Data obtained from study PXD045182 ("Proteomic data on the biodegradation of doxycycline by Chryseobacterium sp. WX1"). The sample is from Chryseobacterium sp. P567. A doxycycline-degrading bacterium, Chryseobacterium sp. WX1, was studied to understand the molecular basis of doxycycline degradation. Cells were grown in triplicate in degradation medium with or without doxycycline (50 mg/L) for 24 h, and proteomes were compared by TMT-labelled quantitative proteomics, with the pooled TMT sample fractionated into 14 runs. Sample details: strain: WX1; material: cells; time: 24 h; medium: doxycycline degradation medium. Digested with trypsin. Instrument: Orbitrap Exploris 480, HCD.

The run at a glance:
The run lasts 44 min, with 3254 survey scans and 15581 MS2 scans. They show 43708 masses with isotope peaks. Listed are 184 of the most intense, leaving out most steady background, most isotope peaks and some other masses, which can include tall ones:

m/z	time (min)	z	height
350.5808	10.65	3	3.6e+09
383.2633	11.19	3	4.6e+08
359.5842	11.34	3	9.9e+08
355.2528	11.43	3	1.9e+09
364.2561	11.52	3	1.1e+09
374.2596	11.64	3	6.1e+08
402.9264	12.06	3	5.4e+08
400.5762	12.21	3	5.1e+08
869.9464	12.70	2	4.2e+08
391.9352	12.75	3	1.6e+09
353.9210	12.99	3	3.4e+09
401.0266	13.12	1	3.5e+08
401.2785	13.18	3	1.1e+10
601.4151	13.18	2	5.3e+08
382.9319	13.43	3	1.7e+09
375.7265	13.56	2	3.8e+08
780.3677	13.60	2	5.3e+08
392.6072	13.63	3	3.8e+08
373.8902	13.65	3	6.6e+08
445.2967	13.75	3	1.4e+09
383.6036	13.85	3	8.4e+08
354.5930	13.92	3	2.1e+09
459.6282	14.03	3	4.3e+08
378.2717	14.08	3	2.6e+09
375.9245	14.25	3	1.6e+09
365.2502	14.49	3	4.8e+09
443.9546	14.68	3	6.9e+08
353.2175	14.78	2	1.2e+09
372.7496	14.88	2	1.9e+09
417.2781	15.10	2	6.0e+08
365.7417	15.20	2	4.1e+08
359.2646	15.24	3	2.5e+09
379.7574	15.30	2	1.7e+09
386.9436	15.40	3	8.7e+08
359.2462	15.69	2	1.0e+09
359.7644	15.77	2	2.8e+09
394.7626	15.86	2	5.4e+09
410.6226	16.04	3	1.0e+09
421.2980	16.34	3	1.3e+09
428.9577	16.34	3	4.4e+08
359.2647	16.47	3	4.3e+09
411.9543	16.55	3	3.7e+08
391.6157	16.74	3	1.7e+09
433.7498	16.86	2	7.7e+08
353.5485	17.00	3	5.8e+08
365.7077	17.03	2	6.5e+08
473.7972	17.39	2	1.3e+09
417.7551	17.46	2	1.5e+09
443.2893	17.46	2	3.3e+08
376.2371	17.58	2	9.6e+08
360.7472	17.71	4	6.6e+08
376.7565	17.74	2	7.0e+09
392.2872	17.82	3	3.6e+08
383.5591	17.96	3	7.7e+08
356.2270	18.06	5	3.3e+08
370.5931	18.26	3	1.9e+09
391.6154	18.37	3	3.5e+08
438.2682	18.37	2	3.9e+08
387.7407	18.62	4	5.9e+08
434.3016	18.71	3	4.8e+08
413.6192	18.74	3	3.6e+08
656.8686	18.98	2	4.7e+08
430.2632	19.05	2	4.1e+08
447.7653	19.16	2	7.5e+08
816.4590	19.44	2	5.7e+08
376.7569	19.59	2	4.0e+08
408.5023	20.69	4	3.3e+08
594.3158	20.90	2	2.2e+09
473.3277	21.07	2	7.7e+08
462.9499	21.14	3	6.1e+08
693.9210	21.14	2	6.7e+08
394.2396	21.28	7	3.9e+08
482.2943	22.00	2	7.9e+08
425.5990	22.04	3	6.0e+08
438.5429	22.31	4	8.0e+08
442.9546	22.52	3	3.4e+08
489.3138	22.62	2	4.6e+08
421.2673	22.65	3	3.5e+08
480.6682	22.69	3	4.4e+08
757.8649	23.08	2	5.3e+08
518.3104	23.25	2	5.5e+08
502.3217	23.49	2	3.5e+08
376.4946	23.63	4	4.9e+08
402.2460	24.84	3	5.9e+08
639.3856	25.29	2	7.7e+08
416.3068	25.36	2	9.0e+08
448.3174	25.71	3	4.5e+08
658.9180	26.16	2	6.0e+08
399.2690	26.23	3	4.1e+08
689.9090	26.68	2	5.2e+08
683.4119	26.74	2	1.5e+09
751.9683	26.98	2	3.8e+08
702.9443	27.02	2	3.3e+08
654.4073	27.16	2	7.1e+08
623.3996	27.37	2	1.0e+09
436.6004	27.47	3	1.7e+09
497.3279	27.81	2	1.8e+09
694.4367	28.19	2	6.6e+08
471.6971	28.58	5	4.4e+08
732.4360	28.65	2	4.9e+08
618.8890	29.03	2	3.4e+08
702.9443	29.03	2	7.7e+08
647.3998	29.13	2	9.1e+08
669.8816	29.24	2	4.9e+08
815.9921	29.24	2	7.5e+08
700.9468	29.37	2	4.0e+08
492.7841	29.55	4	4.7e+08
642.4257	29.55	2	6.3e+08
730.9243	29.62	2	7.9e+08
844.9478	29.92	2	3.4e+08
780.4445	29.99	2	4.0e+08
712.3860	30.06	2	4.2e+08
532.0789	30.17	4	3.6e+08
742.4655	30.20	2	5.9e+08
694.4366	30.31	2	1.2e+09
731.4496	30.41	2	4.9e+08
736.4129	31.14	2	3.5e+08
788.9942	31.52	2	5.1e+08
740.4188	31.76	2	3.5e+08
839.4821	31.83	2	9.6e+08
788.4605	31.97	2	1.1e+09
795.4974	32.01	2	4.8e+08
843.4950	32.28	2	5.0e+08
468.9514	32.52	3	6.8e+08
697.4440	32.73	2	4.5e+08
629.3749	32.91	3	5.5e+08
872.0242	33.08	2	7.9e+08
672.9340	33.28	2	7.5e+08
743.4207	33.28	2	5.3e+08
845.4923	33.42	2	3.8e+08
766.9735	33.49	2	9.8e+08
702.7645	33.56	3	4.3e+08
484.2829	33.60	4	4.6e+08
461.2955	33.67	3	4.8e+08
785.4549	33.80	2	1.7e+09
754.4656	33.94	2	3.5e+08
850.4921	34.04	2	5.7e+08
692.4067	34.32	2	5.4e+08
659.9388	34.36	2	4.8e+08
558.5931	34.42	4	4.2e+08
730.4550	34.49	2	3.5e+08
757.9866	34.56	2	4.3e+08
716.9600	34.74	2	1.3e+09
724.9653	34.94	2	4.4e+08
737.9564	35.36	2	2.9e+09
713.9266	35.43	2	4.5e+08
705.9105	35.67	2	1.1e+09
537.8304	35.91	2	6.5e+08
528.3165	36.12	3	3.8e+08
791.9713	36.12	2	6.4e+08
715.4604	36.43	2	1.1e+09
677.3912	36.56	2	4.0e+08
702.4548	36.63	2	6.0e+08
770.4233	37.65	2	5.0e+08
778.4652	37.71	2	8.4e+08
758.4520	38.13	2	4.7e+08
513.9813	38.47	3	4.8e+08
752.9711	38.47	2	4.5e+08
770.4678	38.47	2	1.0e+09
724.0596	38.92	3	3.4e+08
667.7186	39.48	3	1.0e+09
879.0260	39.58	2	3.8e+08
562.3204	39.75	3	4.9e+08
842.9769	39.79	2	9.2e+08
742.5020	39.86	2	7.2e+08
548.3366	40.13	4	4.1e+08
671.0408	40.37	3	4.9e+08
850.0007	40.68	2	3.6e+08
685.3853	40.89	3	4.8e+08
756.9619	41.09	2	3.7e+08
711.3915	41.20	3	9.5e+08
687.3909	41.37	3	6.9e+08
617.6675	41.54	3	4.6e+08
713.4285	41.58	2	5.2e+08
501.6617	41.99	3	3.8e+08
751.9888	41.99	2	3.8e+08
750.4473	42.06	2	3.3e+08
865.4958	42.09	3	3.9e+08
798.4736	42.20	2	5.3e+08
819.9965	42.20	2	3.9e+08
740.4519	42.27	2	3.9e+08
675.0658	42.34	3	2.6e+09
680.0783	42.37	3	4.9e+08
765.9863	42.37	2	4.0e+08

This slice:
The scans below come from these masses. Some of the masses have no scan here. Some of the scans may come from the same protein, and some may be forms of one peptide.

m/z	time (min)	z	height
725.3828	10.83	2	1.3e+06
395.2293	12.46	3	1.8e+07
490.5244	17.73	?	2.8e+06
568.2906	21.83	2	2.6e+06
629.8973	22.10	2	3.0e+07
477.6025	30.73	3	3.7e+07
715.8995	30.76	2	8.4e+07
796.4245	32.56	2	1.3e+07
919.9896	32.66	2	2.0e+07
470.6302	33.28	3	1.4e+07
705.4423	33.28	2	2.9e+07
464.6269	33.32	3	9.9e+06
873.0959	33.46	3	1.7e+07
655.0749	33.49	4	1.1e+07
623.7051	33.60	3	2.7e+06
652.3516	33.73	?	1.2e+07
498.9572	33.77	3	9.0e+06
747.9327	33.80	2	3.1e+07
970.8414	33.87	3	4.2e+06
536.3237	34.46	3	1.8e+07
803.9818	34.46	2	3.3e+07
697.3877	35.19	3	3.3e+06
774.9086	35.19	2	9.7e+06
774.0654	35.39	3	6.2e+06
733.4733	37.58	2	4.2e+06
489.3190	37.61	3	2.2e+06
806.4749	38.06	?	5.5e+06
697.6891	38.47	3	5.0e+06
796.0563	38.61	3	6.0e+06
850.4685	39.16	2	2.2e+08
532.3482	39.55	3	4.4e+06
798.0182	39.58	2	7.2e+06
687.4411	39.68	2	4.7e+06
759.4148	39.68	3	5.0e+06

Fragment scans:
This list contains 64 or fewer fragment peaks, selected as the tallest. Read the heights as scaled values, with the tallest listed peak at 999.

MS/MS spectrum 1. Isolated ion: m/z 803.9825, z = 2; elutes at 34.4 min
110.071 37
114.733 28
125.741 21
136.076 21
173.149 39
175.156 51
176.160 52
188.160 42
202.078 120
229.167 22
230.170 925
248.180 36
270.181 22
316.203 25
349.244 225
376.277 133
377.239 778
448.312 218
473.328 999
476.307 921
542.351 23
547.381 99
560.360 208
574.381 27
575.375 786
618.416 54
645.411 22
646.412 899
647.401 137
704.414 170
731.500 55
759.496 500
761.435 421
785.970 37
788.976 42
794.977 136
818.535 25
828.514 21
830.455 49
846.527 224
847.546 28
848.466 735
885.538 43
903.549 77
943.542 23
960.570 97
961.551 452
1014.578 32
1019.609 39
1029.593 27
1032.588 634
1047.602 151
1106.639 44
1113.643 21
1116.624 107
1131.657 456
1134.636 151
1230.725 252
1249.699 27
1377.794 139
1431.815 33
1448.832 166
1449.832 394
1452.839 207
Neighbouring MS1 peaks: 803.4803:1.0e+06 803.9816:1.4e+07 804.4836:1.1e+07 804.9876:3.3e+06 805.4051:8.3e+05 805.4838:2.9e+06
What each peak is: y1 +K[TMT6plex] (376.277), y2 +P (473.328), y3 +S (560.360), y5 +GS (704.414), y6 +G (761.435), y7 +S (848.466), y8 +L (961.551), y9 +A (1032.588), y10 +V (1131.657), y11 +V (1230.725), b1 +[TMT6plex]-F (377.239), b2 +V (476.307), b3 +V (575.375), b4 +A (646.412), b5 +L (759.496), b6 +S (846.527), b7 +G (903.549), b8 +G (960.570), b9 +S (1047.602), b10 +S (1134.636), y3-H2O (542.351), y7-H2O (830.455), y8-H2O (943.542), y9-H2O (1014.578), y10-H2O (1113.643), b6-H2O (828.514), b7-H2O (885.538), b9-H2O (1029.593), b10-H2O (1116.624), a1 (349.244), a2 (448.312), a3 (547.381), a4 (618.416), a5 (731.500), a6 (818.535), a9 (1019.609), a10 (1106.639), precursor-H2O++ (794.977), int. VVA (270.181), intact tag (230.170)
First choice: [TMT6plex]-FVVALSGGSSPK[TMT6plex] (confidence 99%)

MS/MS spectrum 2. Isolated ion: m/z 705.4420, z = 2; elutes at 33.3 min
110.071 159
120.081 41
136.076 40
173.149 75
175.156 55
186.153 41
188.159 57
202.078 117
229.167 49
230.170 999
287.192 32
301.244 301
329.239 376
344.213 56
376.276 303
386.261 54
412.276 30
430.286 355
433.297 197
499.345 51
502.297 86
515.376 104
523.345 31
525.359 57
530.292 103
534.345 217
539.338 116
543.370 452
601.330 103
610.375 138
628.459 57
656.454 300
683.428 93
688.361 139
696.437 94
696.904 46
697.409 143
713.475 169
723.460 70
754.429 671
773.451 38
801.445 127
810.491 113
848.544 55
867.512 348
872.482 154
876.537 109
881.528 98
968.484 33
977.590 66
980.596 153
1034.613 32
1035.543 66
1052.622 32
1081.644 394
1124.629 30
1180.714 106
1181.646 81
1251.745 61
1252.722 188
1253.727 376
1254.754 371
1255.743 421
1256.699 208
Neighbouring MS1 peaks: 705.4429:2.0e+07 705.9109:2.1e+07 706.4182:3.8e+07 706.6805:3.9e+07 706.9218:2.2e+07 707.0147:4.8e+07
What each peak is: y1 +K[TMT6plex] (376.276), y2 +G (433.297), y3 +T (534.345), y4 +Y (697.409), y5 +G (754.429), y6 +I (867.512), y7 +L (980.596), y8 +T (1081.644), b1 +[TMT6plex]-V (329.239), b2 +T (430.286), b3 +L (543.370), b4 +I (656.454), b5 +G (713.475), b6 +Y (876.537), b7 +T (977.590), b8 +G (1034.613), b2-H2O (412.276), b3-H2O (525.359), a1 (301.244), a3 (515.376), a4 (628.459), a6 (848.544), precursor-H2O++ (696.437), imm Y (136.076), intact tag (230.170)
First choice: [TMT6plex]-VTLIGYTGK[TMT6plex] (confidence 99%)

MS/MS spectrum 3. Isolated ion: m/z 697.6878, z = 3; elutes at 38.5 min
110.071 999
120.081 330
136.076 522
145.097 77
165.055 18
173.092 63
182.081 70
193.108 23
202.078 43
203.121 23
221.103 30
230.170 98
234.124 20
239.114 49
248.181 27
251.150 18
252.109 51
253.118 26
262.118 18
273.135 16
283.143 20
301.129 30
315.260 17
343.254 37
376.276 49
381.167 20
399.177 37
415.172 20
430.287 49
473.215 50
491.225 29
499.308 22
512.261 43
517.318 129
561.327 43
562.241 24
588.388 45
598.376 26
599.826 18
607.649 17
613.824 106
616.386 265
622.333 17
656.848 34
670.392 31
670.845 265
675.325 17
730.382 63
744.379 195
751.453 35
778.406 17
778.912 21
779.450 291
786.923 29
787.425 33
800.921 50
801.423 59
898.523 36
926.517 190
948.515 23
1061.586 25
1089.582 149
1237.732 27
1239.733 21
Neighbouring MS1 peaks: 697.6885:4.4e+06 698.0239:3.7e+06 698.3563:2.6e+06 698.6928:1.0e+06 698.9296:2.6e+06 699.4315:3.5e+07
What each peak is: y1 +Y (182.081), y2 +A (253.118), y4 +HT (491.225), b1 +[TMT6plex]-L (343.254), b2 +S (430.287), b3 +S (517.318), b4 +V (616.386), b5 +Y (779.450), b6 +F (926.517), b7 +Y (1089.582), b8++ +H (613.824), b9++ +N (670.845), b10++ +F (744.379), b11++ +I (800.921), y4-H2O (473.215), b3-H2O (499.308), b4-H2O (598.376), a1 (315.260), a4 (588.388), a5 (751.453), a6 (898.523), a7 (1061.586), int. TA-CO (145.097), int. TA (173.092), int. HT-H2O (221.103), int. NF-CO (234.124), int. HT (239.114), int. IH (251.150), int. HN (252.109), int. NF (262.118), int. YH-CO (273.135), int. YH (301.129), int. HNF (399.177), int. YHN (415.172), int. HNFI (512.261), int. FYHN (562.241), imm H (110.071), imm F (120.081), imm Y (136.076), intact tag (230.170), b11++ iso1 (801.423)
First choice: [TMT6plex]-LSSVYFYHNFIHTAY (confidence 99%)

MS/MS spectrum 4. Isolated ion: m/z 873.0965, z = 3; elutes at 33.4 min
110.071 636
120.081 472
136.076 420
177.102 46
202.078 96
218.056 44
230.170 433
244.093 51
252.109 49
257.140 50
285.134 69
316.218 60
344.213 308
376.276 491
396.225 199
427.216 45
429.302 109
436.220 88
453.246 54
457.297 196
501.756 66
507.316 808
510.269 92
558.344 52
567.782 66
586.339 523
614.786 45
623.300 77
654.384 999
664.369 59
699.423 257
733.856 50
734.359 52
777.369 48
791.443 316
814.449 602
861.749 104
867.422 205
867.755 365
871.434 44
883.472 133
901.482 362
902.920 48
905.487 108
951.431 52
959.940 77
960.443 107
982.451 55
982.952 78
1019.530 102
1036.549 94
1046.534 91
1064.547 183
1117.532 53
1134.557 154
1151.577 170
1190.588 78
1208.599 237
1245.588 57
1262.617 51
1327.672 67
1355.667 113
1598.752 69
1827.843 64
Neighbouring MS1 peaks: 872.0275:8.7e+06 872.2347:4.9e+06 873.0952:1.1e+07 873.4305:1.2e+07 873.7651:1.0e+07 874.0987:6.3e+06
What each peak is: y1 +K[TMT6plex] (376.276), y2 +M (507.316), y3 +F (654.384), y4 +H (791.443), y4++ (396.225), y5 +N (905.487), y5++ (453.246), y6 +N (1019.530), y6++ (510.269), y7 +D (1134.557), y7++ (567.782), y8 +Q (1262.617), y10++ +GF (733.856), y11++ +S (777.369), y14++ +DSY (959.940), b1 +[TMT6plex]-N (344.213), b2 +I (457.297), b3 +E (586.339), b4 +I (699.423), b5 +D (814.449), b6 +S (901.482), b7 +Y (1064.547), b8 +S (1151.577), b9 +G (1208.599), b10 +F (1355.667), b12 +QD (1598.752), b15++ +NNH (982.451), y6-NH3++ (501.756), y7-NH3 (1117.532), y8-NH3 (1245.588), y8-NH3++ (623.300), b6-H2O (883.472), b7-H2O (1046.534), b9-H2O (1190.588), a1 (316.218), a2 (429.302), a3 (558.344), a7 (1036.549), a10 (1327.672), precursor-NH3+++ (867.422), int. QD (244.093), int. NH (252.109), int. HF-CO (257.140), int. HF (285.134), imm H (110.071), imm F (120.081), imm Y (136.076), intact tag (230.170), y10++ iso1 (734.359), precursor-NH3+++ iso1 (867.755), y14++ iso1 (960.443), b15++ iso1 (982.952)
First choice: [TMT6plex]-NIEIDSYSGFQDNNHFMK[TMT6plex] (confidence 99%)

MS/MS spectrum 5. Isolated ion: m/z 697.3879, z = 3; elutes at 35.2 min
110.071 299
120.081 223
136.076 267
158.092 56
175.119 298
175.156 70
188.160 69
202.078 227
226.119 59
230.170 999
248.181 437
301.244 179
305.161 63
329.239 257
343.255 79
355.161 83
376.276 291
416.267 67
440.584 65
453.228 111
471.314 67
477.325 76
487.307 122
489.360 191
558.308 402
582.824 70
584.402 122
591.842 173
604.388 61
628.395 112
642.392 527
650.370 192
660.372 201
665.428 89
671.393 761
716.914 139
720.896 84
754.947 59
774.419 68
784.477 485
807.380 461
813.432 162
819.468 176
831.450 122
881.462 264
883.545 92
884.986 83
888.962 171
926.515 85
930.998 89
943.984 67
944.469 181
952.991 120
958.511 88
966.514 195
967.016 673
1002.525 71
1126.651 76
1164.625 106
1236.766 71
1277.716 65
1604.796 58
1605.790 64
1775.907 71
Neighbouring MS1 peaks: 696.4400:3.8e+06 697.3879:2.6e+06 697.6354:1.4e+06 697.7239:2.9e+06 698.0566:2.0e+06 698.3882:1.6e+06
What each peak is: y1 +R (175.119), y3 +MF (453.228), y6 +PQE (807.380), y7++ +K[TMT6plex] (582.824), y8 +L (1277.716), y9++ +Y (720.896), y12++ +SAY (881.462), b1 +[TMT6plex]-V (329.239), b2 +S (416.267), b3 +A (487.307), b4 +Y (650.370), b5 +Y (813.432), b6 +L (926.515), b7++ +K[TMT6plex] (642.392), b9++ +PQ (754.947), b10++ +E (819.468), b11++ +M (884.986), y1-NH3 (158.092), y2-NH3 (305.161), a1 (301.244), int. PQE (355.161), imm F (120.081), imm Y (136.076), intact tag (230.170)
First choice: [TMT6plex]-VSAYYLK[TMT6plex]PQEMFR (confidence 99%)

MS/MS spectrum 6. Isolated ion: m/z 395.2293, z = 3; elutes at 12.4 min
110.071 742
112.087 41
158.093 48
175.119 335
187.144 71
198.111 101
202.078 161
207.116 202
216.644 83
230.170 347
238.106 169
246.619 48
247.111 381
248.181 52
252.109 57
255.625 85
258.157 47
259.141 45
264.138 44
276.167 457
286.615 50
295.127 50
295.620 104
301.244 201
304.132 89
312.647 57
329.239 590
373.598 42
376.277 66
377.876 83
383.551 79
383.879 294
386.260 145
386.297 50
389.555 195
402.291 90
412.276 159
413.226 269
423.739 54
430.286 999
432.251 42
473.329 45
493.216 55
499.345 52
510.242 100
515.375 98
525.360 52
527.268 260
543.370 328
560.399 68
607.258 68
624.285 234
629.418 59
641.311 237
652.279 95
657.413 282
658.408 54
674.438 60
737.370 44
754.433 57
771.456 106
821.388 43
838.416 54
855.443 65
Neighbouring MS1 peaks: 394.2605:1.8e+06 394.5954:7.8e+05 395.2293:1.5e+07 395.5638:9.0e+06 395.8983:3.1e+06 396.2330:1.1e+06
What each peak is: y1 +R (175.119), y2 +T (276.167), y3 +H (413.226), y3++ (207.116), y4 +N (527.268), y4++ (264.138), y5 +N (641.311), y7 +TL (855.443), b1 +[TMT6plex]-V (329.239), b2 +T (430.286), b3 +L (543.370), b4 +N (657.413), b5 +N (771.456), y1-NH3 (158.093), y2-H2O (258.157), y2-NH3 (259.141), y3-H2O++ (198.111), y4-NH3 (510.242), y4-NH3++ (255.625), y5-NH3 (624.285), y5-NH3++ (312.647), y6-NH3 (737.370), y7-NH3 (838.416), b2-H2O (412.276), b3-H2O (525.360), b5-NH3 (754.433), a1 (301.244), a2 (402.291), a3 (515.375), a4 (629.418), precursor-NH3+++ (389.555), int. NH (252.109), imm H (110.071), imm R-NH3 (112.087), intact tag (230.170)
First choice: [TMT6plex]-VTLNNHTR (confidence 99%)

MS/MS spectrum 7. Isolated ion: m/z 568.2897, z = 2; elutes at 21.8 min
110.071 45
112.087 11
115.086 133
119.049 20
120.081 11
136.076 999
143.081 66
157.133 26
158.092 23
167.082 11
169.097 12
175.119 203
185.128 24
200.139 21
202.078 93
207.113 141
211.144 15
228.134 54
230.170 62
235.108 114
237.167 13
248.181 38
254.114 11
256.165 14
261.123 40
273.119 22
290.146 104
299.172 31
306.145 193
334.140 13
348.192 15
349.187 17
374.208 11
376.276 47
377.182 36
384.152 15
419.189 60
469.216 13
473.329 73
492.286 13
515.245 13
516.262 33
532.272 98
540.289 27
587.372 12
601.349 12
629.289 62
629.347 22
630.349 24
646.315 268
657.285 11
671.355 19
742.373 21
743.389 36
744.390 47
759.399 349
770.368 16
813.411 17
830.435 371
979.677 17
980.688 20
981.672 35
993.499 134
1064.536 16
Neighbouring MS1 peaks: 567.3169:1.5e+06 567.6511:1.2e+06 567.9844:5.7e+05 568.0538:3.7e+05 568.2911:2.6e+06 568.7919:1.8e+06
What each peak is: y1 +R (175.119), y2 +D (290.146), y3 +E (419.189), y4 +L (532.272), y5 +N (646.315), y6 +L (759.399), y7 +A (830.435), y8 +Y (993.499), y9 +A (1064.536), b2 +AA (143.081), b3 +Y (306.145), b4 +A (377.182), y1-NH3 (158.092), y2-NH3 (273.119), y4-NH3 (515.245), y5-NH3 (629.289), y6-NH3 (742.373), y7-NH3 (813.411), a2 (115.086), a4 (349.187), int. AL-CO (157.133), int. AL (185.128), int. LN-CO (200.139), int. AY-CO (207.113), int. LN (228.134), int. AY (235.108), int. ALN (299.172), int. YAL (348.192), imm R-NH3 (112.087), imm Y (136.076)
First choice: AAYALNLEDR (confidence 99%)

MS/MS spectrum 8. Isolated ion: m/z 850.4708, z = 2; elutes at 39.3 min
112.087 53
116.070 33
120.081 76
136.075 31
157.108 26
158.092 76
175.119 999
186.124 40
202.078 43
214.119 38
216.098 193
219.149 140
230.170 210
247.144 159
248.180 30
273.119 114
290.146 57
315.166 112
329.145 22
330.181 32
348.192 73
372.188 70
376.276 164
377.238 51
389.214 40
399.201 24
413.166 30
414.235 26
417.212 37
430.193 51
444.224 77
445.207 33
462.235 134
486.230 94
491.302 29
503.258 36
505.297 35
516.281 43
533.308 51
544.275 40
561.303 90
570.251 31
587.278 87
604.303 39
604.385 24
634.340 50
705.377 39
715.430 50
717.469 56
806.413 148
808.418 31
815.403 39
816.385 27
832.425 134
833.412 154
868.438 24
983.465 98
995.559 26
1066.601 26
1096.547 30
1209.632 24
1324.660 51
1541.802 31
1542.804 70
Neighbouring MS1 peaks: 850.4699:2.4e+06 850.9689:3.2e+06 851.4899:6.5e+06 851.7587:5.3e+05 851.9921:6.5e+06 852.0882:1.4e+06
What each peak is: y1 +K[TMT6plex] (376.276), y2 +D (491.302), y3 +L (604.385), y4 +L (717.469), y6 +YD (995.559), y7 +A (1066.601), b1 +[TMT6plex]-F (377.238), b2 +Q (505.297), b3 +E (634.340), b4 +A (705.377), b5 +Y (868.438), b6 +D (983.465), b7 +L (1096.547), b8 +L (1209.632), b9 +D (1324.660), imm F (120.081), imm Y (136.075), intact tag (230.170)
First choice: [TMT6plex]-FQEAYDLLDK[TMT6plex] (confidence 99%)

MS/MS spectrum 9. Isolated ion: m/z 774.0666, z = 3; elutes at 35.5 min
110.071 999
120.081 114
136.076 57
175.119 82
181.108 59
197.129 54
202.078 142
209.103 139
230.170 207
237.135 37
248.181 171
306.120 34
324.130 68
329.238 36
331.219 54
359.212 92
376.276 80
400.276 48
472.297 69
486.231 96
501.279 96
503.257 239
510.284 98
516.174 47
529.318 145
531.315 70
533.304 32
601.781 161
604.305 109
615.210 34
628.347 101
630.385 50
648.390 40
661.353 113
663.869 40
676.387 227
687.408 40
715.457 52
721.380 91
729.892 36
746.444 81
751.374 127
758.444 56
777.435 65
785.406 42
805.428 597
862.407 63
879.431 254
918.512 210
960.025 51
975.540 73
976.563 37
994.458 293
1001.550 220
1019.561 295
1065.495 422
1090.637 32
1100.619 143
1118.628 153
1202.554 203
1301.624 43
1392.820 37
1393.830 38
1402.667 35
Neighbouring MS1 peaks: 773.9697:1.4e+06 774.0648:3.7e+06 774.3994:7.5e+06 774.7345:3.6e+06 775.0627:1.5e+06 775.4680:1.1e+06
What each peak is: y1 +R (175.119), y5 (503.257), y6 +T (604.305), y7 +F (751.374), y8 +Q (879.431), y9 +D (994.458), y10 +A (1065.495), y11 +H (1202.554), y11++ (601.781), y12 +V (1301.624), y13 +T (1402.667), b1 +[TMT6plex]-E (359.212), b2 +L (472.297), b3 +G (529.318), b4 +F (676.387), b5 +E (805.428), b6 +I (918.512), b7 +T (1019.561), b8 +V (1118.628), b9++ +H (628.347), b10++ +A (663.869), b11++ +D (721.380), b12++ +Q (785.406), y5-NH3 (486.231), y8-NH3 (862.407), b7-H2O (1001.550), b8-H2O (1100.619), a1 (331.219), a4 (648.390), a5 (777.435), a8 (1090.637), int. HA-CO (181.108), int. HA (209.103), int. VH (237.135), int. HAD (324.130), imm H (110.071), imm F (120.081), intact tag (230.170)
First choice: [TMT6plex]-ELGFEITVHADQFTPGSSR (confidence 99%)

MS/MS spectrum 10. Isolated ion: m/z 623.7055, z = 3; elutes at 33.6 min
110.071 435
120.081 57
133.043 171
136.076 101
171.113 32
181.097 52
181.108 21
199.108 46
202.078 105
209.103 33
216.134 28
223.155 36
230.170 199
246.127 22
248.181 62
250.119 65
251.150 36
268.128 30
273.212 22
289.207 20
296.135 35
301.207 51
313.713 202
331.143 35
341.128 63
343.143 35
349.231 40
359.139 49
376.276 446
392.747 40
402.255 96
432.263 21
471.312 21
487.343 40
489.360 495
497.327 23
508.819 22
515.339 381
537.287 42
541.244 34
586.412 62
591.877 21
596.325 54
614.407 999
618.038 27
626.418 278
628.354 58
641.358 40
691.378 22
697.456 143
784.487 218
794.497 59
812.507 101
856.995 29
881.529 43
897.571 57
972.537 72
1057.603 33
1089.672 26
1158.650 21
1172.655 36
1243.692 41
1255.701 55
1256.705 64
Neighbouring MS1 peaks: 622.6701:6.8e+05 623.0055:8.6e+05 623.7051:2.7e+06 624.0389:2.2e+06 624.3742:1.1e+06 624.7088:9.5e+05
What each peak is: y1 +K[TMT6plex] (376.276), y2 +L (489.360), y3 +H (626.418), y3++ (313.713), y4 +A (697.456), y4++ (349.231), y5 +S (784.487), y5++ (392.747), y6 +L (897.571), y7 +C[Carbamidomethyl] (1057.603), y8 +T (1158.650), y9 +P (1255.701), y9++ (628.354), b1 +[TMT6plex]-A (301.207), b2 +T (402.255), b3 +L (515.339), b4 +V (614.407), b6 +PT (812.507), b7 +C[Carbamidomethyl] (972.537), b9 +LS (1172.655), b10 +A (1243.692), b3-H2O (497.327), b6-H2O (794.497), a1 (273.212), a3 (487.343), a4 (586.412), int. PT-CO (171.113), int. PT-H2O (181.097), int. AH-CO (181.108), int. PT (199.108), int. AH (209.103), int. HL-CO (223.155), int. HL (251.150), int. SAH (296.135), int. PTC[Carbamidomethyl]-H2O (341.128), int. PTC[Carbamidomethyl] (359.139), imm H (110.071), imm C(cam) (133.043), intact tag (230.170), y9 iso1 (1256.705)
First choice: [TMT6plex]-ATLVPTC[Carbamidomethyl]LSAHLK[TMT6plex] (confidence 99%)

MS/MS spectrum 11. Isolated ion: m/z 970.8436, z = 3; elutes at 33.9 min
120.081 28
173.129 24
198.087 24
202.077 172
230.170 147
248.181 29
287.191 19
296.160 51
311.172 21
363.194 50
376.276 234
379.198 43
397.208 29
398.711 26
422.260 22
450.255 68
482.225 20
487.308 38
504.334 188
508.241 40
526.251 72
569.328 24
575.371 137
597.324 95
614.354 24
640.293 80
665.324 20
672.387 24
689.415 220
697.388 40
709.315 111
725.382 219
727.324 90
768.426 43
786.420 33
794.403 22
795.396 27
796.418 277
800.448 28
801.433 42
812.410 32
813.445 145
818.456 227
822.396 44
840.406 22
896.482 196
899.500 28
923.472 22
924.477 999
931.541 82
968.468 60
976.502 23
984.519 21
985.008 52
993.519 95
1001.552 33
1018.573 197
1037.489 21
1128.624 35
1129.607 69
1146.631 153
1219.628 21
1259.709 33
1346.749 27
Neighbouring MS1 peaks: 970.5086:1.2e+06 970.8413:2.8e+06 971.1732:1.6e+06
What each peak is: y1 +K[TMT6plex] (376.276), y2 +Q (504.334), y3 +A (575.371), y4 +N (689.415), y5 +E (818.456), y6 +L (931.541), y7 +S (1018.573), y8 +Q (1146.631), y9 +I (1259.709), y10 +S (1346.749), y16++ (993.519), b1 +[TMT6plex]-G (287.191), b2 +Y (450.255), b3 +F (597.324), b4 +Q (725.382), b5 +A (796.418), b6 +Q (924.477), b9 +PPT (1219.628), y2-NH3 (487.308), y4-NH3 (672.387), y5-H2O (800.448), y5-NH3 (801.433), y7-NH3 (1001.552), y8-H2O (1128.624), y8-NH3 (1129.607), y12-H2O++ (786.420), y16-H2O++ (984.519), y16-NH3++ (985.008), a2 (422.260), a3 (569.328), a4 (697.388), a5 (768.426), a6 (896.482), int. PPT (296.160), int. PPTT (397.208), int. PPTTE (526.251), int. PPTTEN (640.293), imm F (120.081), intact tag (230.170)
First choice: [TMT6plex]-GYFQAQPPTTENSIQSLENAQK[TMT6plex] picked at isotope +1 (confidence 99%)

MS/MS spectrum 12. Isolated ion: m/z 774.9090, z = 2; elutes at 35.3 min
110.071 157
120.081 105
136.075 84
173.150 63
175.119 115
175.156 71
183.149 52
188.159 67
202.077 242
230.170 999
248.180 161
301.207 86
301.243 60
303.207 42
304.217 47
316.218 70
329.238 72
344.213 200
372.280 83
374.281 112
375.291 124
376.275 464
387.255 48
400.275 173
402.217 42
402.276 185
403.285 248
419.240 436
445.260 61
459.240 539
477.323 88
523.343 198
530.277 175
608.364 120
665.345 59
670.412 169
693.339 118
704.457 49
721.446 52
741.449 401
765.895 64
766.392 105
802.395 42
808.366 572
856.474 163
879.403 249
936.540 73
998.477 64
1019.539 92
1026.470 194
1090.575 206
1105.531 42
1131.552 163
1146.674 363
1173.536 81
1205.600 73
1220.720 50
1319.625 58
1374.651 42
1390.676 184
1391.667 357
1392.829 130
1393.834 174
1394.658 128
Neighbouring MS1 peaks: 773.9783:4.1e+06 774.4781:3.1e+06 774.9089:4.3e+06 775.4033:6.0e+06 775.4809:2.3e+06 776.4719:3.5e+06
What each peak is: y1 +K[TMT6plex] (376.275), y2 +F (523.343), y3 +F (670.412), y4 +A (741.449), y5 +D (856.474), y6 +Y (1019.539), y7 +A (1090.575), y8 +D (1205.600), b1 +[TMT6plex]-N (344.213), b2 +D (459.240), b3 +A (530.277), b4 +Y (693.339), b5 +D (808.366), b6 +A (879.403), b7 +F (1026.470), b8 +F (1173.536), a1 (316.218), a4 (665.345), a7 (998.477), precursor-H2O++ (765.895), precursor-NH3++ (766.392), imm F (120.081), imm Y (136.075), intact tag (230.170)
First choice: [TMT6plex]-NDAYDAFFK[TMT6plex] (confidence 99%)

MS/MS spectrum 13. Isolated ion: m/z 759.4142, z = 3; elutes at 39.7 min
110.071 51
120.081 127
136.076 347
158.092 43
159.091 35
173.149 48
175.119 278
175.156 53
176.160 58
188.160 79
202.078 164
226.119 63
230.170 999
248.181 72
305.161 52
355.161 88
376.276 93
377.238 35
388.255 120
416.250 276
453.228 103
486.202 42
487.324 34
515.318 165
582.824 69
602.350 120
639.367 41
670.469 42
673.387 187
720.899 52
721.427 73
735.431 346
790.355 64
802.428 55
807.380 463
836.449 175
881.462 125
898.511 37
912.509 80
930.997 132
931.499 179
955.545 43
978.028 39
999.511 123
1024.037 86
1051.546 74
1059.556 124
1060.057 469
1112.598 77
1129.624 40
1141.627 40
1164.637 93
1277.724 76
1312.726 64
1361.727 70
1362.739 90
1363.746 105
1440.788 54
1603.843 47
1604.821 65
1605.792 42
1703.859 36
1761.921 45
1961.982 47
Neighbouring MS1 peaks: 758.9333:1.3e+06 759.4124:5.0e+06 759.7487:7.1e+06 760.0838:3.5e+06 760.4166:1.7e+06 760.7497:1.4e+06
Relative to scan 5, the neutral mass is about 186.08 Da heavier. Recurring here: that scan's y1, y3, y6, y7++, y8, y9++ and y12++. Moved by the same mass: that scan's b1 to 515.318 (b2 here), b2 to 602.350 (b3 here), b3 to 673.387 (b4 here), b4 to 836.449 (b5 here), b5 to 999.511 (b6 here).
What each peak is: y1 +R (175.119), y3 +MF (453.228), y6 +PQE (807.380), y7 +K[TMT6plex] (1164.637), y7++ (582.824), y8 +L (1277.724), y8++ (639.367), y9 +Y (1440.788), y9++ (720.899), y10 +Y (1603.843), y10++ (802.428), y12 +SA (1761.921), y12++ (881.462), y13++ +V (930.997), b1 +[TMT6plex]-W (416.250), b2 +V (515.318), b3 +S (602.350), b4 +A (673.387), b5 +Y (836.449), b6 +Y (999.511), b7 +L (1112.598), b8++ +K[TMT6plex] (735.431), b11++ +PQE (912.509), b12++ +M (978.028), y1-NH3 (158.092), y2-NH3 (305.161), y6-NH3 (790.355), a1 (388.255), a2 (487.324), int. PQ (226.119), int. PQE (355.161), int. PQEM (486.202), imm F (120.081), imm Y (136.076), imm W (159.091), intact tag (230.170), y13++ iso1 (931.499)
First choice: [TMT6plex]-WVSAYYLK[TMT6plex]PQEMFR (confidence 99%)

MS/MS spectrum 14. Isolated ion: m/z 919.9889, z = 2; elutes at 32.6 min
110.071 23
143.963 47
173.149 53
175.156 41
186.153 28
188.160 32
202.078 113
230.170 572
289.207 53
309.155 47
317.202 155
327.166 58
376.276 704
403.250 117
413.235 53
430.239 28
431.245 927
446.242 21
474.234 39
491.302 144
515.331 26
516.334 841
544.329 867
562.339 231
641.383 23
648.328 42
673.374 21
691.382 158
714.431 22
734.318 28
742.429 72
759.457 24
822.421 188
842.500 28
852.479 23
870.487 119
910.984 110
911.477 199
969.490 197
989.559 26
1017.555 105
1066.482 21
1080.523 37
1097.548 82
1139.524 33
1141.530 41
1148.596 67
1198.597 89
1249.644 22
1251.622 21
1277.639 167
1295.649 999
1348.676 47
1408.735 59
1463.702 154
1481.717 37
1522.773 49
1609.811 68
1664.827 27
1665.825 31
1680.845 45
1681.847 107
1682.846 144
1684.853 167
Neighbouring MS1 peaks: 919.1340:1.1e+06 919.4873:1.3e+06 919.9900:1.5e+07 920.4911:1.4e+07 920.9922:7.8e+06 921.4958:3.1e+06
What each peak is: y1 +K[TMT6plex] (376.276), y2 +D (491.302), y3 +A (562.339), y4 +E (691.382), y5 +M (822.421), y6 +F (969.490), y7 +Q (1097.548), y8 +T (1198.597), y9 +P (1295.649), y9++ (648.328), y10 +I (1408.735), y11 +N (1522.773), b1 +[TMT6plex]-S (317.202), b2 +N (431.245), b3 +I (544.329), b4 +P (641.383), b5 +T (742.429), b6 +Q (870.487), b7 +F (1017.555), b8 +M (1148.596), b9 +E (1277.639), b10 +A (1348.676), b11 +D (1463.702), y4-H2O (673.374), y7-NH3 (1080.523), b2-H2O (413.235), b6-H2O (852.479), a1 (289.207), a2 (403.250), a3 (516.334), a5 (714.431), a7 (989.559), a9 (1249.644), precursor-H2O++ (910.984), precursor-NH3++ (911.477), int. PTQ-H2O (309.155), int. PTQ (327.166), int. PTQF (474.234), int. PTQFME (734.318), intact tag (230.170)
First choice: [TMT6plex]-SNIPTQFMEADK[TMT6plex] (confidence 99%)

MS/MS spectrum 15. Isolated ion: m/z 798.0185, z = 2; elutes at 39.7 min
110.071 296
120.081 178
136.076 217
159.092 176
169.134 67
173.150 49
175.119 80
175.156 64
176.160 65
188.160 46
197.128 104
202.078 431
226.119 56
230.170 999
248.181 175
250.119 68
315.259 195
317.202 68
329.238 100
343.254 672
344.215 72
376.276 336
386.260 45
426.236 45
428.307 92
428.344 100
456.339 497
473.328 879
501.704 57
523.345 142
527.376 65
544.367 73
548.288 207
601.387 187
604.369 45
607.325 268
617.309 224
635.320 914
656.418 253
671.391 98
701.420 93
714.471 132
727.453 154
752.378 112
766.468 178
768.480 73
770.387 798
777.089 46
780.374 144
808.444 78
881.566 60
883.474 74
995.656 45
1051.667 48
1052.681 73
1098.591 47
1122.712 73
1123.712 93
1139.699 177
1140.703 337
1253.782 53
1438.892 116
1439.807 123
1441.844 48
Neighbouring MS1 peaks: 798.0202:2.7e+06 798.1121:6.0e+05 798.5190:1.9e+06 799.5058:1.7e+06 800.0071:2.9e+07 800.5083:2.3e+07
What each peak is: y1 +K[TMT6plex] (376.276), y2 +P (473.328), y3 +A (544.367), y4 +G (601.387), y5 +L (714.471), y10 (1139.699), b1 +[TMT6plex]-L (343.254), b2 +L (456.339), b6 (768.480), b7 +I (881.566), b9 +LG (1051.667), b10 +A (1122.712), a1 (315.259), a2 (428.344), int. PAG (226.119), int. PAGSI (426.236), intact tag (230.170), b10 iso1 (1123.712)
First choice: [TMT6plex]-LLPAGSILGAPK[TMT6plex] (confidence 99%)

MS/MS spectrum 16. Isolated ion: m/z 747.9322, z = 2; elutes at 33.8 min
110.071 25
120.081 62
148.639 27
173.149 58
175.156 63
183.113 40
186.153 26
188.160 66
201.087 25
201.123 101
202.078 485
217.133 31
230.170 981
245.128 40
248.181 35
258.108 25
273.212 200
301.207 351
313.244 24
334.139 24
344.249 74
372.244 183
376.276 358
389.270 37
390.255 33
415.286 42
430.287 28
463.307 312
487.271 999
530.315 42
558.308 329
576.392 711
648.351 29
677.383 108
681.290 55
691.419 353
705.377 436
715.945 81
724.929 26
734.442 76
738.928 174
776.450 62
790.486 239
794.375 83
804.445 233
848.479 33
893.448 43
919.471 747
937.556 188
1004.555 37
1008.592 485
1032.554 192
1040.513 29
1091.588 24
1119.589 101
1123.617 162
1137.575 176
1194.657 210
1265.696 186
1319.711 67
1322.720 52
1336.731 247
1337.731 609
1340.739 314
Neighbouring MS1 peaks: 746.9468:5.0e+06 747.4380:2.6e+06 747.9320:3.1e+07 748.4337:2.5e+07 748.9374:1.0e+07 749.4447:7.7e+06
What each peak is: y1 +K[TMT6plex] (376.276), y2 +S (463.307), y3 +L (576.392), y4 +D (691.419), y5 +V (790.486), y6 +F (937.556), y7 +A (1008.592), y8 +D (1123.617), y9 +A (1194.657), b1 +[TMT6plex]-A (301.207), b2 +A (372.244), b3 +D (487.271), b4 +A (558.308), b5 +F (705.377), b6 +V (804.445), b7 +D (919.471), b8 +L (1032.554), b9 +S (1119.589), a1 (273.212), a2 (344.249), a4 (530.315), a5 (677.383), a6 (776.450), a8 (1004.555), a9 (1091.588), precursor-H2O++ (738.928), int. LS-H2O (183.113), int. LS (201.123), int. ADA (258.108), int. DAF (334.139), imm F (120.081), intact tag (230.170)
First choice: [TMT6plex]-AADAFVDLSK[TMT6plex] (confidence 99%)

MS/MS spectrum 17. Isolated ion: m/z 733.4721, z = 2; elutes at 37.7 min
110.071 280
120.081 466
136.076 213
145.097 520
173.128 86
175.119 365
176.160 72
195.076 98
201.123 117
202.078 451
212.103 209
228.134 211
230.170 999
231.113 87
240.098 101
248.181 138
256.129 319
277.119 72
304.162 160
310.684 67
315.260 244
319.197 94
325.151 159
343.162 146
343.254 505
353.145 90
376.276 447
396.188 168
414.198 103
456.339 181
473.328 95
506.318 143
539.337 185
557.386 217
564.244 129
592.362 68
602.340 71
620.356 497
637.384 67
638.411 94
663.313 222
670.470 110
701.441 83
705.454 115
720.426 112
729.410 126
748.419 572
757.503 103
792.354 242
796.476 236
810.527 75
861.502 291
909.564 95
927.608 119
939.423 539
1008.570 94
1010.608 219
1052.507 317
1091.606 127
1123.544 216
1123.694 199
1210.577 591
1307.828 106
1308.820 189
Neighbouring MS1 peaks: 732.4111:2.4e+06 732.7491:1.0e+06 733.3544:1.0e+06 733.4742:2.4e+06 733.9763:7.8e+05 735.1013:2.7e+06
What each peak is: y1 +K[TMT6plex] (376.276), y2 +Y (539.337), y3 +V (638.411), y5 +SA (796.476), y6 +I (909.564), y7 +T (1010.608), y8 +I (1123.694), b1 +[TMT6plex]-I (343.254), b2 +I (456.339), b3 +T (557.386), b4 +I (670.470), b5 +S (757.503), b7 +AV (927.608), b6-H2O (810.527), a1 (315.260), imm Y (136.076), intact tag (230.170)
First choice: [TMT6plex]-IITISAVYK[TMT6plex] (confidence 99%)

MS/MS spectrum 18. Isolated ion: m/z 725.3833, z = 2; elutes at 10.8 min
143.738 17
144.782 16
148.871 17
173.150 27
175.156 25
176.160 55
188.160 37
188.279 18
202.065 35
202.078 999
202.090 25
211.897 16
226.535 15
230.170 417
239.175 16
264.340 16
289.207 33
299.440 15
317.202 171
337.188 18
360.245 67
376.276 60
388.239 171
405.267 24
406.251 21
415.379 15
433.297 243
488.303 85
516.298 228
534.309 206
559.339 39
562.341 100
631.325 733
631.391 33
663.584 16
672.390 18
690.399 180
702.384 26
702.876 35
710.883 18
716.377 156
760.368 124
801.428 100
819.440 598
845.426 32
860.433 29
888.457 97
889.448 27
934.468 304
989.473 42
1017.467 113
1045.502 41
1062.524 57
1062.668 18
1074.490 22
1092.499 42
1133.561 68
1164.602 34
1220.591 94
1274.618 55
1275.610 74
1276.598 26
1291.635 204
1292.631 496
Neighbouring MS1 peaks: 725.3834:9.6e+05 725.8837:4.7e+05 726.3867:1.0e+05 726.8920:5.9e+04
What each peak is: y1 +K[TMT6plex] (376.276), y2 +G (433.297), y3 +E (562.341), y4 +Q (690.399), y5 +E (819.440), y6 +N[Deamidated] (934.468), y7 +Q (1062.524), y8 +A (1133.561), b1 +[TMT6plex]-S (317.202), b2 +A (388.239), b3 +Q (516.298), b4 +N[Deamidated] (631.325), b5 +E (760.368), b7 +QE (1017.467), b8 +G (1074.490), y4-H2O (672.390), y4-NH3++ (337.188), y5-H2O (801.428), y7-NH3 (1045.502), a1 (289.207), a2 (360.245), a3 (488.303), a7 (989.473), precursor-H2O++ (716.377), intact tag (230.170)
First choice: [TMT6plex]-SAQN[Deamidated]EQEGK[TMT6plex] (confidence 99%)

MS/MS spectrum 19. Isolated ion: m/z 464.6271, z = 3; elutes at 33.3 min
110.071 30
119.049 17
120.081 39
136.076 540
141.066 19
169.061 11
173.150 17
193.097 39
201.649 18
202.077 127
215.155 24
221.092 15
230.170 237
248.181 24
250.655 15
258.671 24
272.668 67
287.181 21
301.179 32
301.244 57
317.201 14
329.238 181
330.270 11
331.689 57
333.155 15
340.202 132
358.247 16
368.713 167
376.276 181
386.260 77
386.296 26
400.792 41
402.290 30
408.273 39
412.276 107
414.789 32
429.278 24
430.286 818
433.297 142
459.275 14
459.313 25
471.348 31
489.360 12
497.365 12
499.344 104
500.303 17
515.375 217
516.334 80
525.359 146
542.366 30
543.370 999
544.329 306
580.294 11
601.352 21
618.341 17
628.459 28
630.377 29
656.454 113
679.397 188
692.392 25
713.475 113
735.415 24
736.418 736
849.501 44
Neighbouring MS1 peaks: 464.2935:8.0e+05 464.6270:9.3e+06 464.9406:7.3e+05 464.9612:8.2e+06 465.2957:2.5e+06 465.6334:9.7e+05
Compared with scan 2, the neutral mass is about 18.01 Da lighter. Recurring here: that scan's b1, b2, b3, b4, b5, y1 and y2. Shifted by that mass: that scan's y3 to 516.334, y4 to 679.397, y5 to 736.418, y6 to 849.501.
What each peak is: y1 +K[TMT6plex] (376.276), y2 +G (433.297), y3 +T[Dehydrated] (516.334), y3++ (258.671), y4 +Y (679.397), y4++ (340.202), y5 +G (736.418), y5++ (368.713), y6 +I (849.501), b1 +[TMT6plex]-V (329.238), b2 +T (430.286), b3 +L (543.370), b4 +I (656.454), b5 +G (713.475), y4-NH3++ (331.689), b2-H2O (412.276), b3-H2O (525.359), a1 (301.244), a2 (402.290), a3 (515.375), a4 (628.459), int. T[Dehydrated]G (141.066), int. GY-CO (193.097), int. GY (221.092), imm Y (136.076), intact tag (230.170)
First choice: [TMT6plex]-VTLIGYT[Dehydrated]GK[TMT6plex] (confidence 90%)

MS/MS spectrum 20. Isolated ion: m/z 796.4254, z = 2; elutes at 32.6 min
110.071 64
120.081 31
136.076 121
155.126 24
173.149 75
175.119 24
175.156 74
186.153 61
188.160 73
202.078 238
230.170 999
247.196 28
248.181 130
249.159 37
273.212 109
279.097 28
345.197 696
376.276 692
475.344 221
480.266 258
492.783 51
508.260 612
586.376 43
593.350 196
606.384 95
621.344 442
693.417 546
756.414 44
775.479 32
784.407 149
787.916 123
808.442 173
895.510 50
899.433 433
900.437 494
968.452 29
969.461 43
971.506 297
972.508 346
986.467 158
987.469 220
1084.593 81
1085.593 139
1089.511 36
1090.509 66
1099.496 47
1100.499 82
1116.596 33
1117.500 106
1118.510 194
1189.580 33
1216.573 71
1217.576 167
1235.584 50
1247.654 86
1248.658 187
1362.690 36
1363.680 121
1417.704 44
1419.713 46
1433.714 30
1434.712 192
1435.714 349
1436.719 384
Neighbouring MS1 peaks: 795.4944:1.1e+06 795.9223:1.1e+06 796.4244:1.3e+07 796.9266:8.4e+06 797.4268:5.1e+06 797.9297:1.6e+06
What each peak is: y1 +K[TMT6plex] (376.276), y2 +V (475.344), y3 +M (606.384), y4 +S (693.417), y5 +D (808.442), y6 +Y (971.506), y7 +I (1084.593), y8 +Y (1247.654), b1 +[TMT6plex]-D (345.197), b2 +Y (508.260), b3 +I (621.344), b4 +Y (784.407), b5 +D (899.433), b6 +S (986.467), b7 +M (1117.500), b8 +V (1216.573), b6-H2O (968.452), b7-H2O (1099.496), a2 (480.266), a3 (593.350), a4 (756.414), a7 (1089.511), precursor-NH3++ (787.916), int. YD (279.097), imm Y (136.076), intact tag (230.170), b5 iso1 (900.437), y6 iso1 (972.508)
First choice: [TMT6plex]-DYIYDSMVK[TMT6plex] (confidence 99%)

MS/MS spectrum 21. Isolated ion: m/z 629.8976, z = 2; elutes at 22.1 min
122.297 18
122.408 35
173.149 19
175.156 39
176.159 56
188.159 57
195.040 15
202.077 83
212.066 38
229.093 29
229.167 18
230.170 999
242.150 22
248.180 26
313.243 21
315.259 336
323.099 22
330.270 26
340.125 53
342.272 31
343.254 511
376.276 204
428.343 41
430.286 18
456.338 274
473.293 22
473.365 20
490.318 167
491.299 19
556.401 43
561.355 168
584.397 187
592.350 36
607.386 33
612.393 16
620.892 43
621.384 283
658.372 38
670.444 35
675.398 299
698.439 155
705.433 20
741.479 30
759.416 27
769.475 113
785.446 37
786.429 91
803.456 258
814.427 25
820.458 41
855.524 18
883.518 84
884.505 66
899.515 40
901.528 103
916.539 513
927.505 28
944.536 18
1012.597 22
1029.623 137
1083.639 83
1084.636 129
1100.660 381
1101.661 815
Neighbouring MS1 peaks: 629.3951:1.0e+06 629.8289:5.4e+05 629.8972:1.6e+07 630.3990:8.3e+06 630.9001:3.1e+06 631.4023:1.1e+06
What each peak is: y1 +K[TMT6plex] (376.276), y2 +N (490.318), y3 +A (561.355), y4 +N (675.398), y5 +Q (803.456), y6 +L (916.539), b1 +[TMT6plex]-I (343.254), b2 +L (456.338), b3 +Q (584.397), b4 +N (698.439), b5 +A (769.475), b6 +N (883.518), y2-NH3 (473.293), y4-NH3 (658.372), y5-NH3 (786.429), y6-NH3 (899.515), a1 (315.259), a2 (428.343), a3 (556.401), a4 (670.444), a5 (741.479), a6 (855.524), precursor-H2O++ (620.892), precursor-NH3++ (621.384), int. LQ (242.150), intact tag (230.170)
First choice: [TMT6plex]-ILQNANK[TMT6plex] (confidence 99%)

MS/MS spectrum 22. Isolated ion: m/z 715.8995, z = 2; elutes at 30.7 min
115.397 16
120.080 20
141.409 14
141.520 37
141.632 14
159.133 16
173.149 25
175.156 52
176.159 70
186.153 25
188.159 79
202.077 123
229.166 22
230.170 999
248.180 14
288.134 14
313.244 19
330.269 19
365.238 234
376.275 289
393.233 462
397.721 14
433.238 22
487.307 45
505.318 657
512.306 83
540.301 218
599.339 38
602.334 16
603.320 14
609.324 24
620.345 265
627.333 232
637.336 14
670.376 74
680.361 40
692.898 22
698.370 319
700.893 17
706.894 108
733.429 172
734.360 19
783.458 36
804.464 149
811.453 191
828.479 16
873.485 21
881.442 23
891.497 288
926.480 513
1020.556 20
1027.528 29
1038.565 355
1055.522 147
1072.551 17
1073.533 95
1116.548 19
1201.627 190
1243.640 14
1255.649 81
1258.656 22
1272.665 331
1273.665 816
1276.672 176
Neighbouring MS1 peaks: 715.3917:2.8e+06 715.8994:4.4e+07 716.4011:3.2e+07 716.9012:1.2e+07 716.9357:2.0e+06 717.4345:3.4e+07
What each peak is: y1 +K[TMT6plex] (376.275), y2 +E (505.318), y3 +D (620.345), y4 +I (733.429), y5 +A (804.464), y6 +S (891.497), y7 +F (1038.565), b1 +[TMT6plex]-Y (393.233), b2 +F (540.301), b3 +S (627.333), b4 +A (698.370), b5 +I (811.453), b6 +D (926.480), b7 +E (1055.522), y2-H2O (487.307), y3-H2O (602.334), y3-NH3 (603.320), y6-H2O (873.485), y7-H2O (1020.556), b3-H2O (609.324), b4-H2O (680.361), a1 (365.238), a2 (512.306), a3 (599.339), a4 (670.376), a5 (783.458), a7 (1027.528), precursor-H2O++ (706.894), imm F (120.080), intact tag (230.170)
First choice: [TMT6plex]-YFSAIDEK[TMT6plex] (confidence 99%)

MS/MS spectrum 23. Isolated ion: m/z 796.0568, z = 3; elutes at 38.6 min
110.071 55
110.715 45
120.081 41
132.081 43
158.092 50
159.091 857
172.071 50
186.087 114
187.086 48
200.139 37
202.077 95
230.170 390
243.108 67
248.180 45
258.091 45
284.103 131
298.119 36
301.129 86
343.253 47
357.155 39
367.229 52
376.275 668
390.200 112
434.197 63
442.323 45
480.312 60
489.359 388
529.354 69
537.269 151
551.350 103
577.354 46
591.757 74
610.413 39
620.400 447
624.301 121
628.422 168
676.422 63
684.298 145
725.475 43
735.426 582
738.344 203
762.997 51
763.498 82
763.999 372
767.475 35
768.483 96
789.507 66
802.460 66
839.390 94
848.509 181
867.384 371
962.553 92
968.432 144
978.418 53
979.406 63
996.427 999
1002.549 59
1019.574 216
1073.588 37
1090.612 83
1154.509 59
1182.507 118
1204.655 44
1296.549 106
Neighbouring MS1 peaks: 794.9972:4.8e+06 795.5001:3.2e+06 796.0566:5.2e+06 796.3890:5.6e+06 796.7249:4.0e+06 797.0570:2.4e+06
What each peak is: y1 +K[TMT6plex] (376.275), y2 +L (489.359), y3 +M (620.400), y4 +D (735.426), y5 +L (848.509), y6 +N (962.553), y7 +G (1019.574), y8 +A (1090.612), y9 +N (1204.655), b1 +[TMT6plex]-C[Carbamidomethyl] (390.200), b2 +F (537.269), b3 +S (624.301), b4 +N (738.344), b5 +E (867.384), b6 +E (996.427), b7 +W (1182.507), b8 +N (1296.549), y7-NH3 (1002.549), y8-NH3 (1073.588), b6-H2O (978.418), b6-NH3 (979.406), a5 (839.390), a6 (968.432), a7 (1154.509), int. NA-CO (158.092), int. GN (172.071), int. NA (186.087), int. NAG (243.108), int. WN (301.129), imm F (120.081), imm W (159.091), intact tag (230.170)
First choice: [TMT6plex]-C[Carbamidomethyl]FSNEEWNAGNLDMLK[TMT6plex] (confidence 99%)

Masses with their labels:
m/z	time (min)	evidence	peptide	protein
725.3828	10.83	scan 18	[TMT6plex]-SAQN[Deamidated]EQEGK[TMT6plex]	Tetratricopeptide repeat protein (A0A411DRL9)
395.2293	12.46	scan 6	[TMT6plex]-VTLNNHTR	HD domain-containing protein (A0A411DPH6)
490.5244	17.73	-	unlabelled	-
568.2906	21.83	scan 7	AAYALNLEDR	Imidazolonepropionase (A0A411DI27)
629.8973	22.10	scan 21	[TMT6plex]-ILQNANK[TMT6plex]	Glycosyltransferase (A0A411DQY0)
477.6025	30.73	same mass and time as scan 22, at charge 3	[TMT6plex]-YFSAIDEK[TMT6plex]	Tetratricopeptide repeat protein (A0A411DRL9)
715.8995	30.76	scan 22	[TMT6plex]-YFSAIDEK[TMT6plex]	Tetratricopeptide repeat protein (A0A411DRL9)
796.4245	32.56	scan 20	[TMT6plex]-DYIYDSMVK[TMT6plex]	HD domain-containing protein (A0A411DPH6)
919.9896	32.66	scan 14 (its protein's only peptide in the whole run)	[TMT6plex]-SNIPTQFMEADK[TMT6plex]	Uncharacterized protein (A0A411DS15) (rests on one peptide)
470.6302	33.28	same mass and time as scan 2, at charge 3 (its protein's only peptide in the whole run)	[TMT6plex]-VTLIGYTGK[TMT6plex]	ssb (rests on one peptide)
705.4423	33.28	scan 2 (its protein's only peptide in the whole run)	[TMT6plex]-VTLIGYTGK[TMT6plex]	ssb (rests on one peptide)
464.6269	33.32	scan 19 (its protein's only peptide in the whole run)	[TMT6plex]-VTLIGYT[Dehydrated]GK[TMT6plex]	ssb (rests on one peptide)
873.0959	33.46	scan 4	[TMT6plex]-NIEIDSYSGFQDNNHFMK[TMT6plex]	Nicotinamidase (A0A411DMQ0)
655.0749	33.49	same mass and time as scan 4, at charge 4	[TMT6plex]-NIEIDSYSGFQDNNHFMK[TMT6plex]	Nicotinamidase (A0A411DMQ0)
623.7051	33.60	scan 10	[TMT6plex]-ATLVPTC[Carbamidomethyl]LSAHLK[TMT6plex]	Imidazolonepropionase (A0A411DI27)
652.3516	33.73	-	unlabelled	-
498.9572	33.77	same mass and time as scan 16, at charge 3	[TMT6plex]-AADAFVDLSK[TMT6plex]	pgl
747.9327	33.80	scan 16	[TMT6plex]-AADAFVDLSK[TMT6plex]	pgl
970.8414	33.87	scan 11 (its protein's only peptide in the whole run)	[TMT6plex]-GYFQAQPPTTENSIQSLENAQK[TMT6plex] picked at isotope +1	Glycerophosphodiester phosphodiesterase (A0A411DR12) (rests on one peptide)
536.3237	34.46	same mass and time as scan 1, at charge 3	[TMT6plex]-FVVALSGGSSPK[TMT6plex]	pgl
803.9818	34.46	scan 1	[TMT6plex]-FVVALSGGSSPK[TMT6plex]	pgl
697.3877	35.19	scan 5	[TMT6plex]-VSAYYLK[TMT6plex]PQEMFR	pgl
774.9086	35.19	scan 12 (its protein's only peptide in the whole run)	[TMT6plex]-NDAYDAFFK[TMT6plex]	Bacteroides conjugative transposon TraM protein (A0A1N7QJ96) (rests on one peptide)
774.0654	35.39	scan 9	[TMT6plex]-ELGFEITVHADQFTPGSSR	a variant or close relative of Imidazolonepropionase (A0A411DI27)
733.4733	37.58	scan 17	[TMT6plex]-IITISAVYK[TMT6plex]	Glycosyltransferase (A0A411DQY0)
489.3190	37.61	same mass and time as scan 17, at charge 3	[TMT6plex]-IITISAVYK[TMT6plex]	Glycosyltransferase (A0A411DQY0)
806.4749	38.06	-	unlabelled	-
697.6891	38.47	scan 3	[TMT6plex]-LSSVYFYHNFIHTAY	HD domain-containing protein (A0A411DPH6)
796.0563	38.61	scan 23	[TMT6plex]-C[Carbamidomethyl]FSNEEWNAGNLDMLK[TMT6plex]	HD domain-containing protein (A0A411DPH6)
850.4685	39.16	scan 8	[TMT6plex]-FQEAYDLLDK[TMT6plex]	Tetratricopeptide repeat protein (A0A411DRL9)
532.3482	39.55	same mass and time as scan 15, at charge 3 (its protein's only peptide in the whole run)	[TMT6plex]-LLPAGSILGAPK[TMT6plex]	Aminodeoxychorismate synthase component I (A0AAD1DW64) (rests on one peptide)
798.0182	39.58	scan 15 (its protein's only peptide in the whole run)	[TMT6plex]-LLPAGSILGAPK[TMT6plex]	Aminodeoxychorismate synthase component I (A0AAD1DW64) (rests on one peptide)
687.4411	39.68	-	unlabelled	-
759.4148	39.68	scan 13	[TMT6plex]-WVSAYYLK[TMT6plex]PQEMFR	pgl

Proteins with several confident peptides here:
- Scans 1, 5, 13 and 16: 4 peptides of 6-phosphogluconolactonase (pgl, A0A411DHE2, Chryseobacterium indologenes). These scans cover residues 16-25, 34-45 and 162-175 of its 236 residues.
- Scans 3, 6, 20 and 23: 4 peptides of HD domain-containing protein (EU348_14130, A0A411DPH6, Chryseobacterium indologenes). These scans cover residues 19-33, 150-165, 227-234 and 342-350 of its 391 residues.
- Scans 7, 9 and 10: 3 peptides of Imidazolonepropionase (EU348_02145, A0A411DI27, Chryseobacterium indologenes) or of its close relatives.
- Scans 8, 18 and 22: 3 peptides of Tetratricopeptide repeat protein (EU348_18265, A0A411DRL9, Chryseobacterium indologenes). These scans cover residues 7-15, 131-140 and 209-216 of its 235 residues.
- Scans 17 and 21: 2 peptides of Glycosyltransferase (EU348_16715, A0A411DQY0, Chryseobacterium indologenes). These scans cover residues 142-157 of its 377 residues.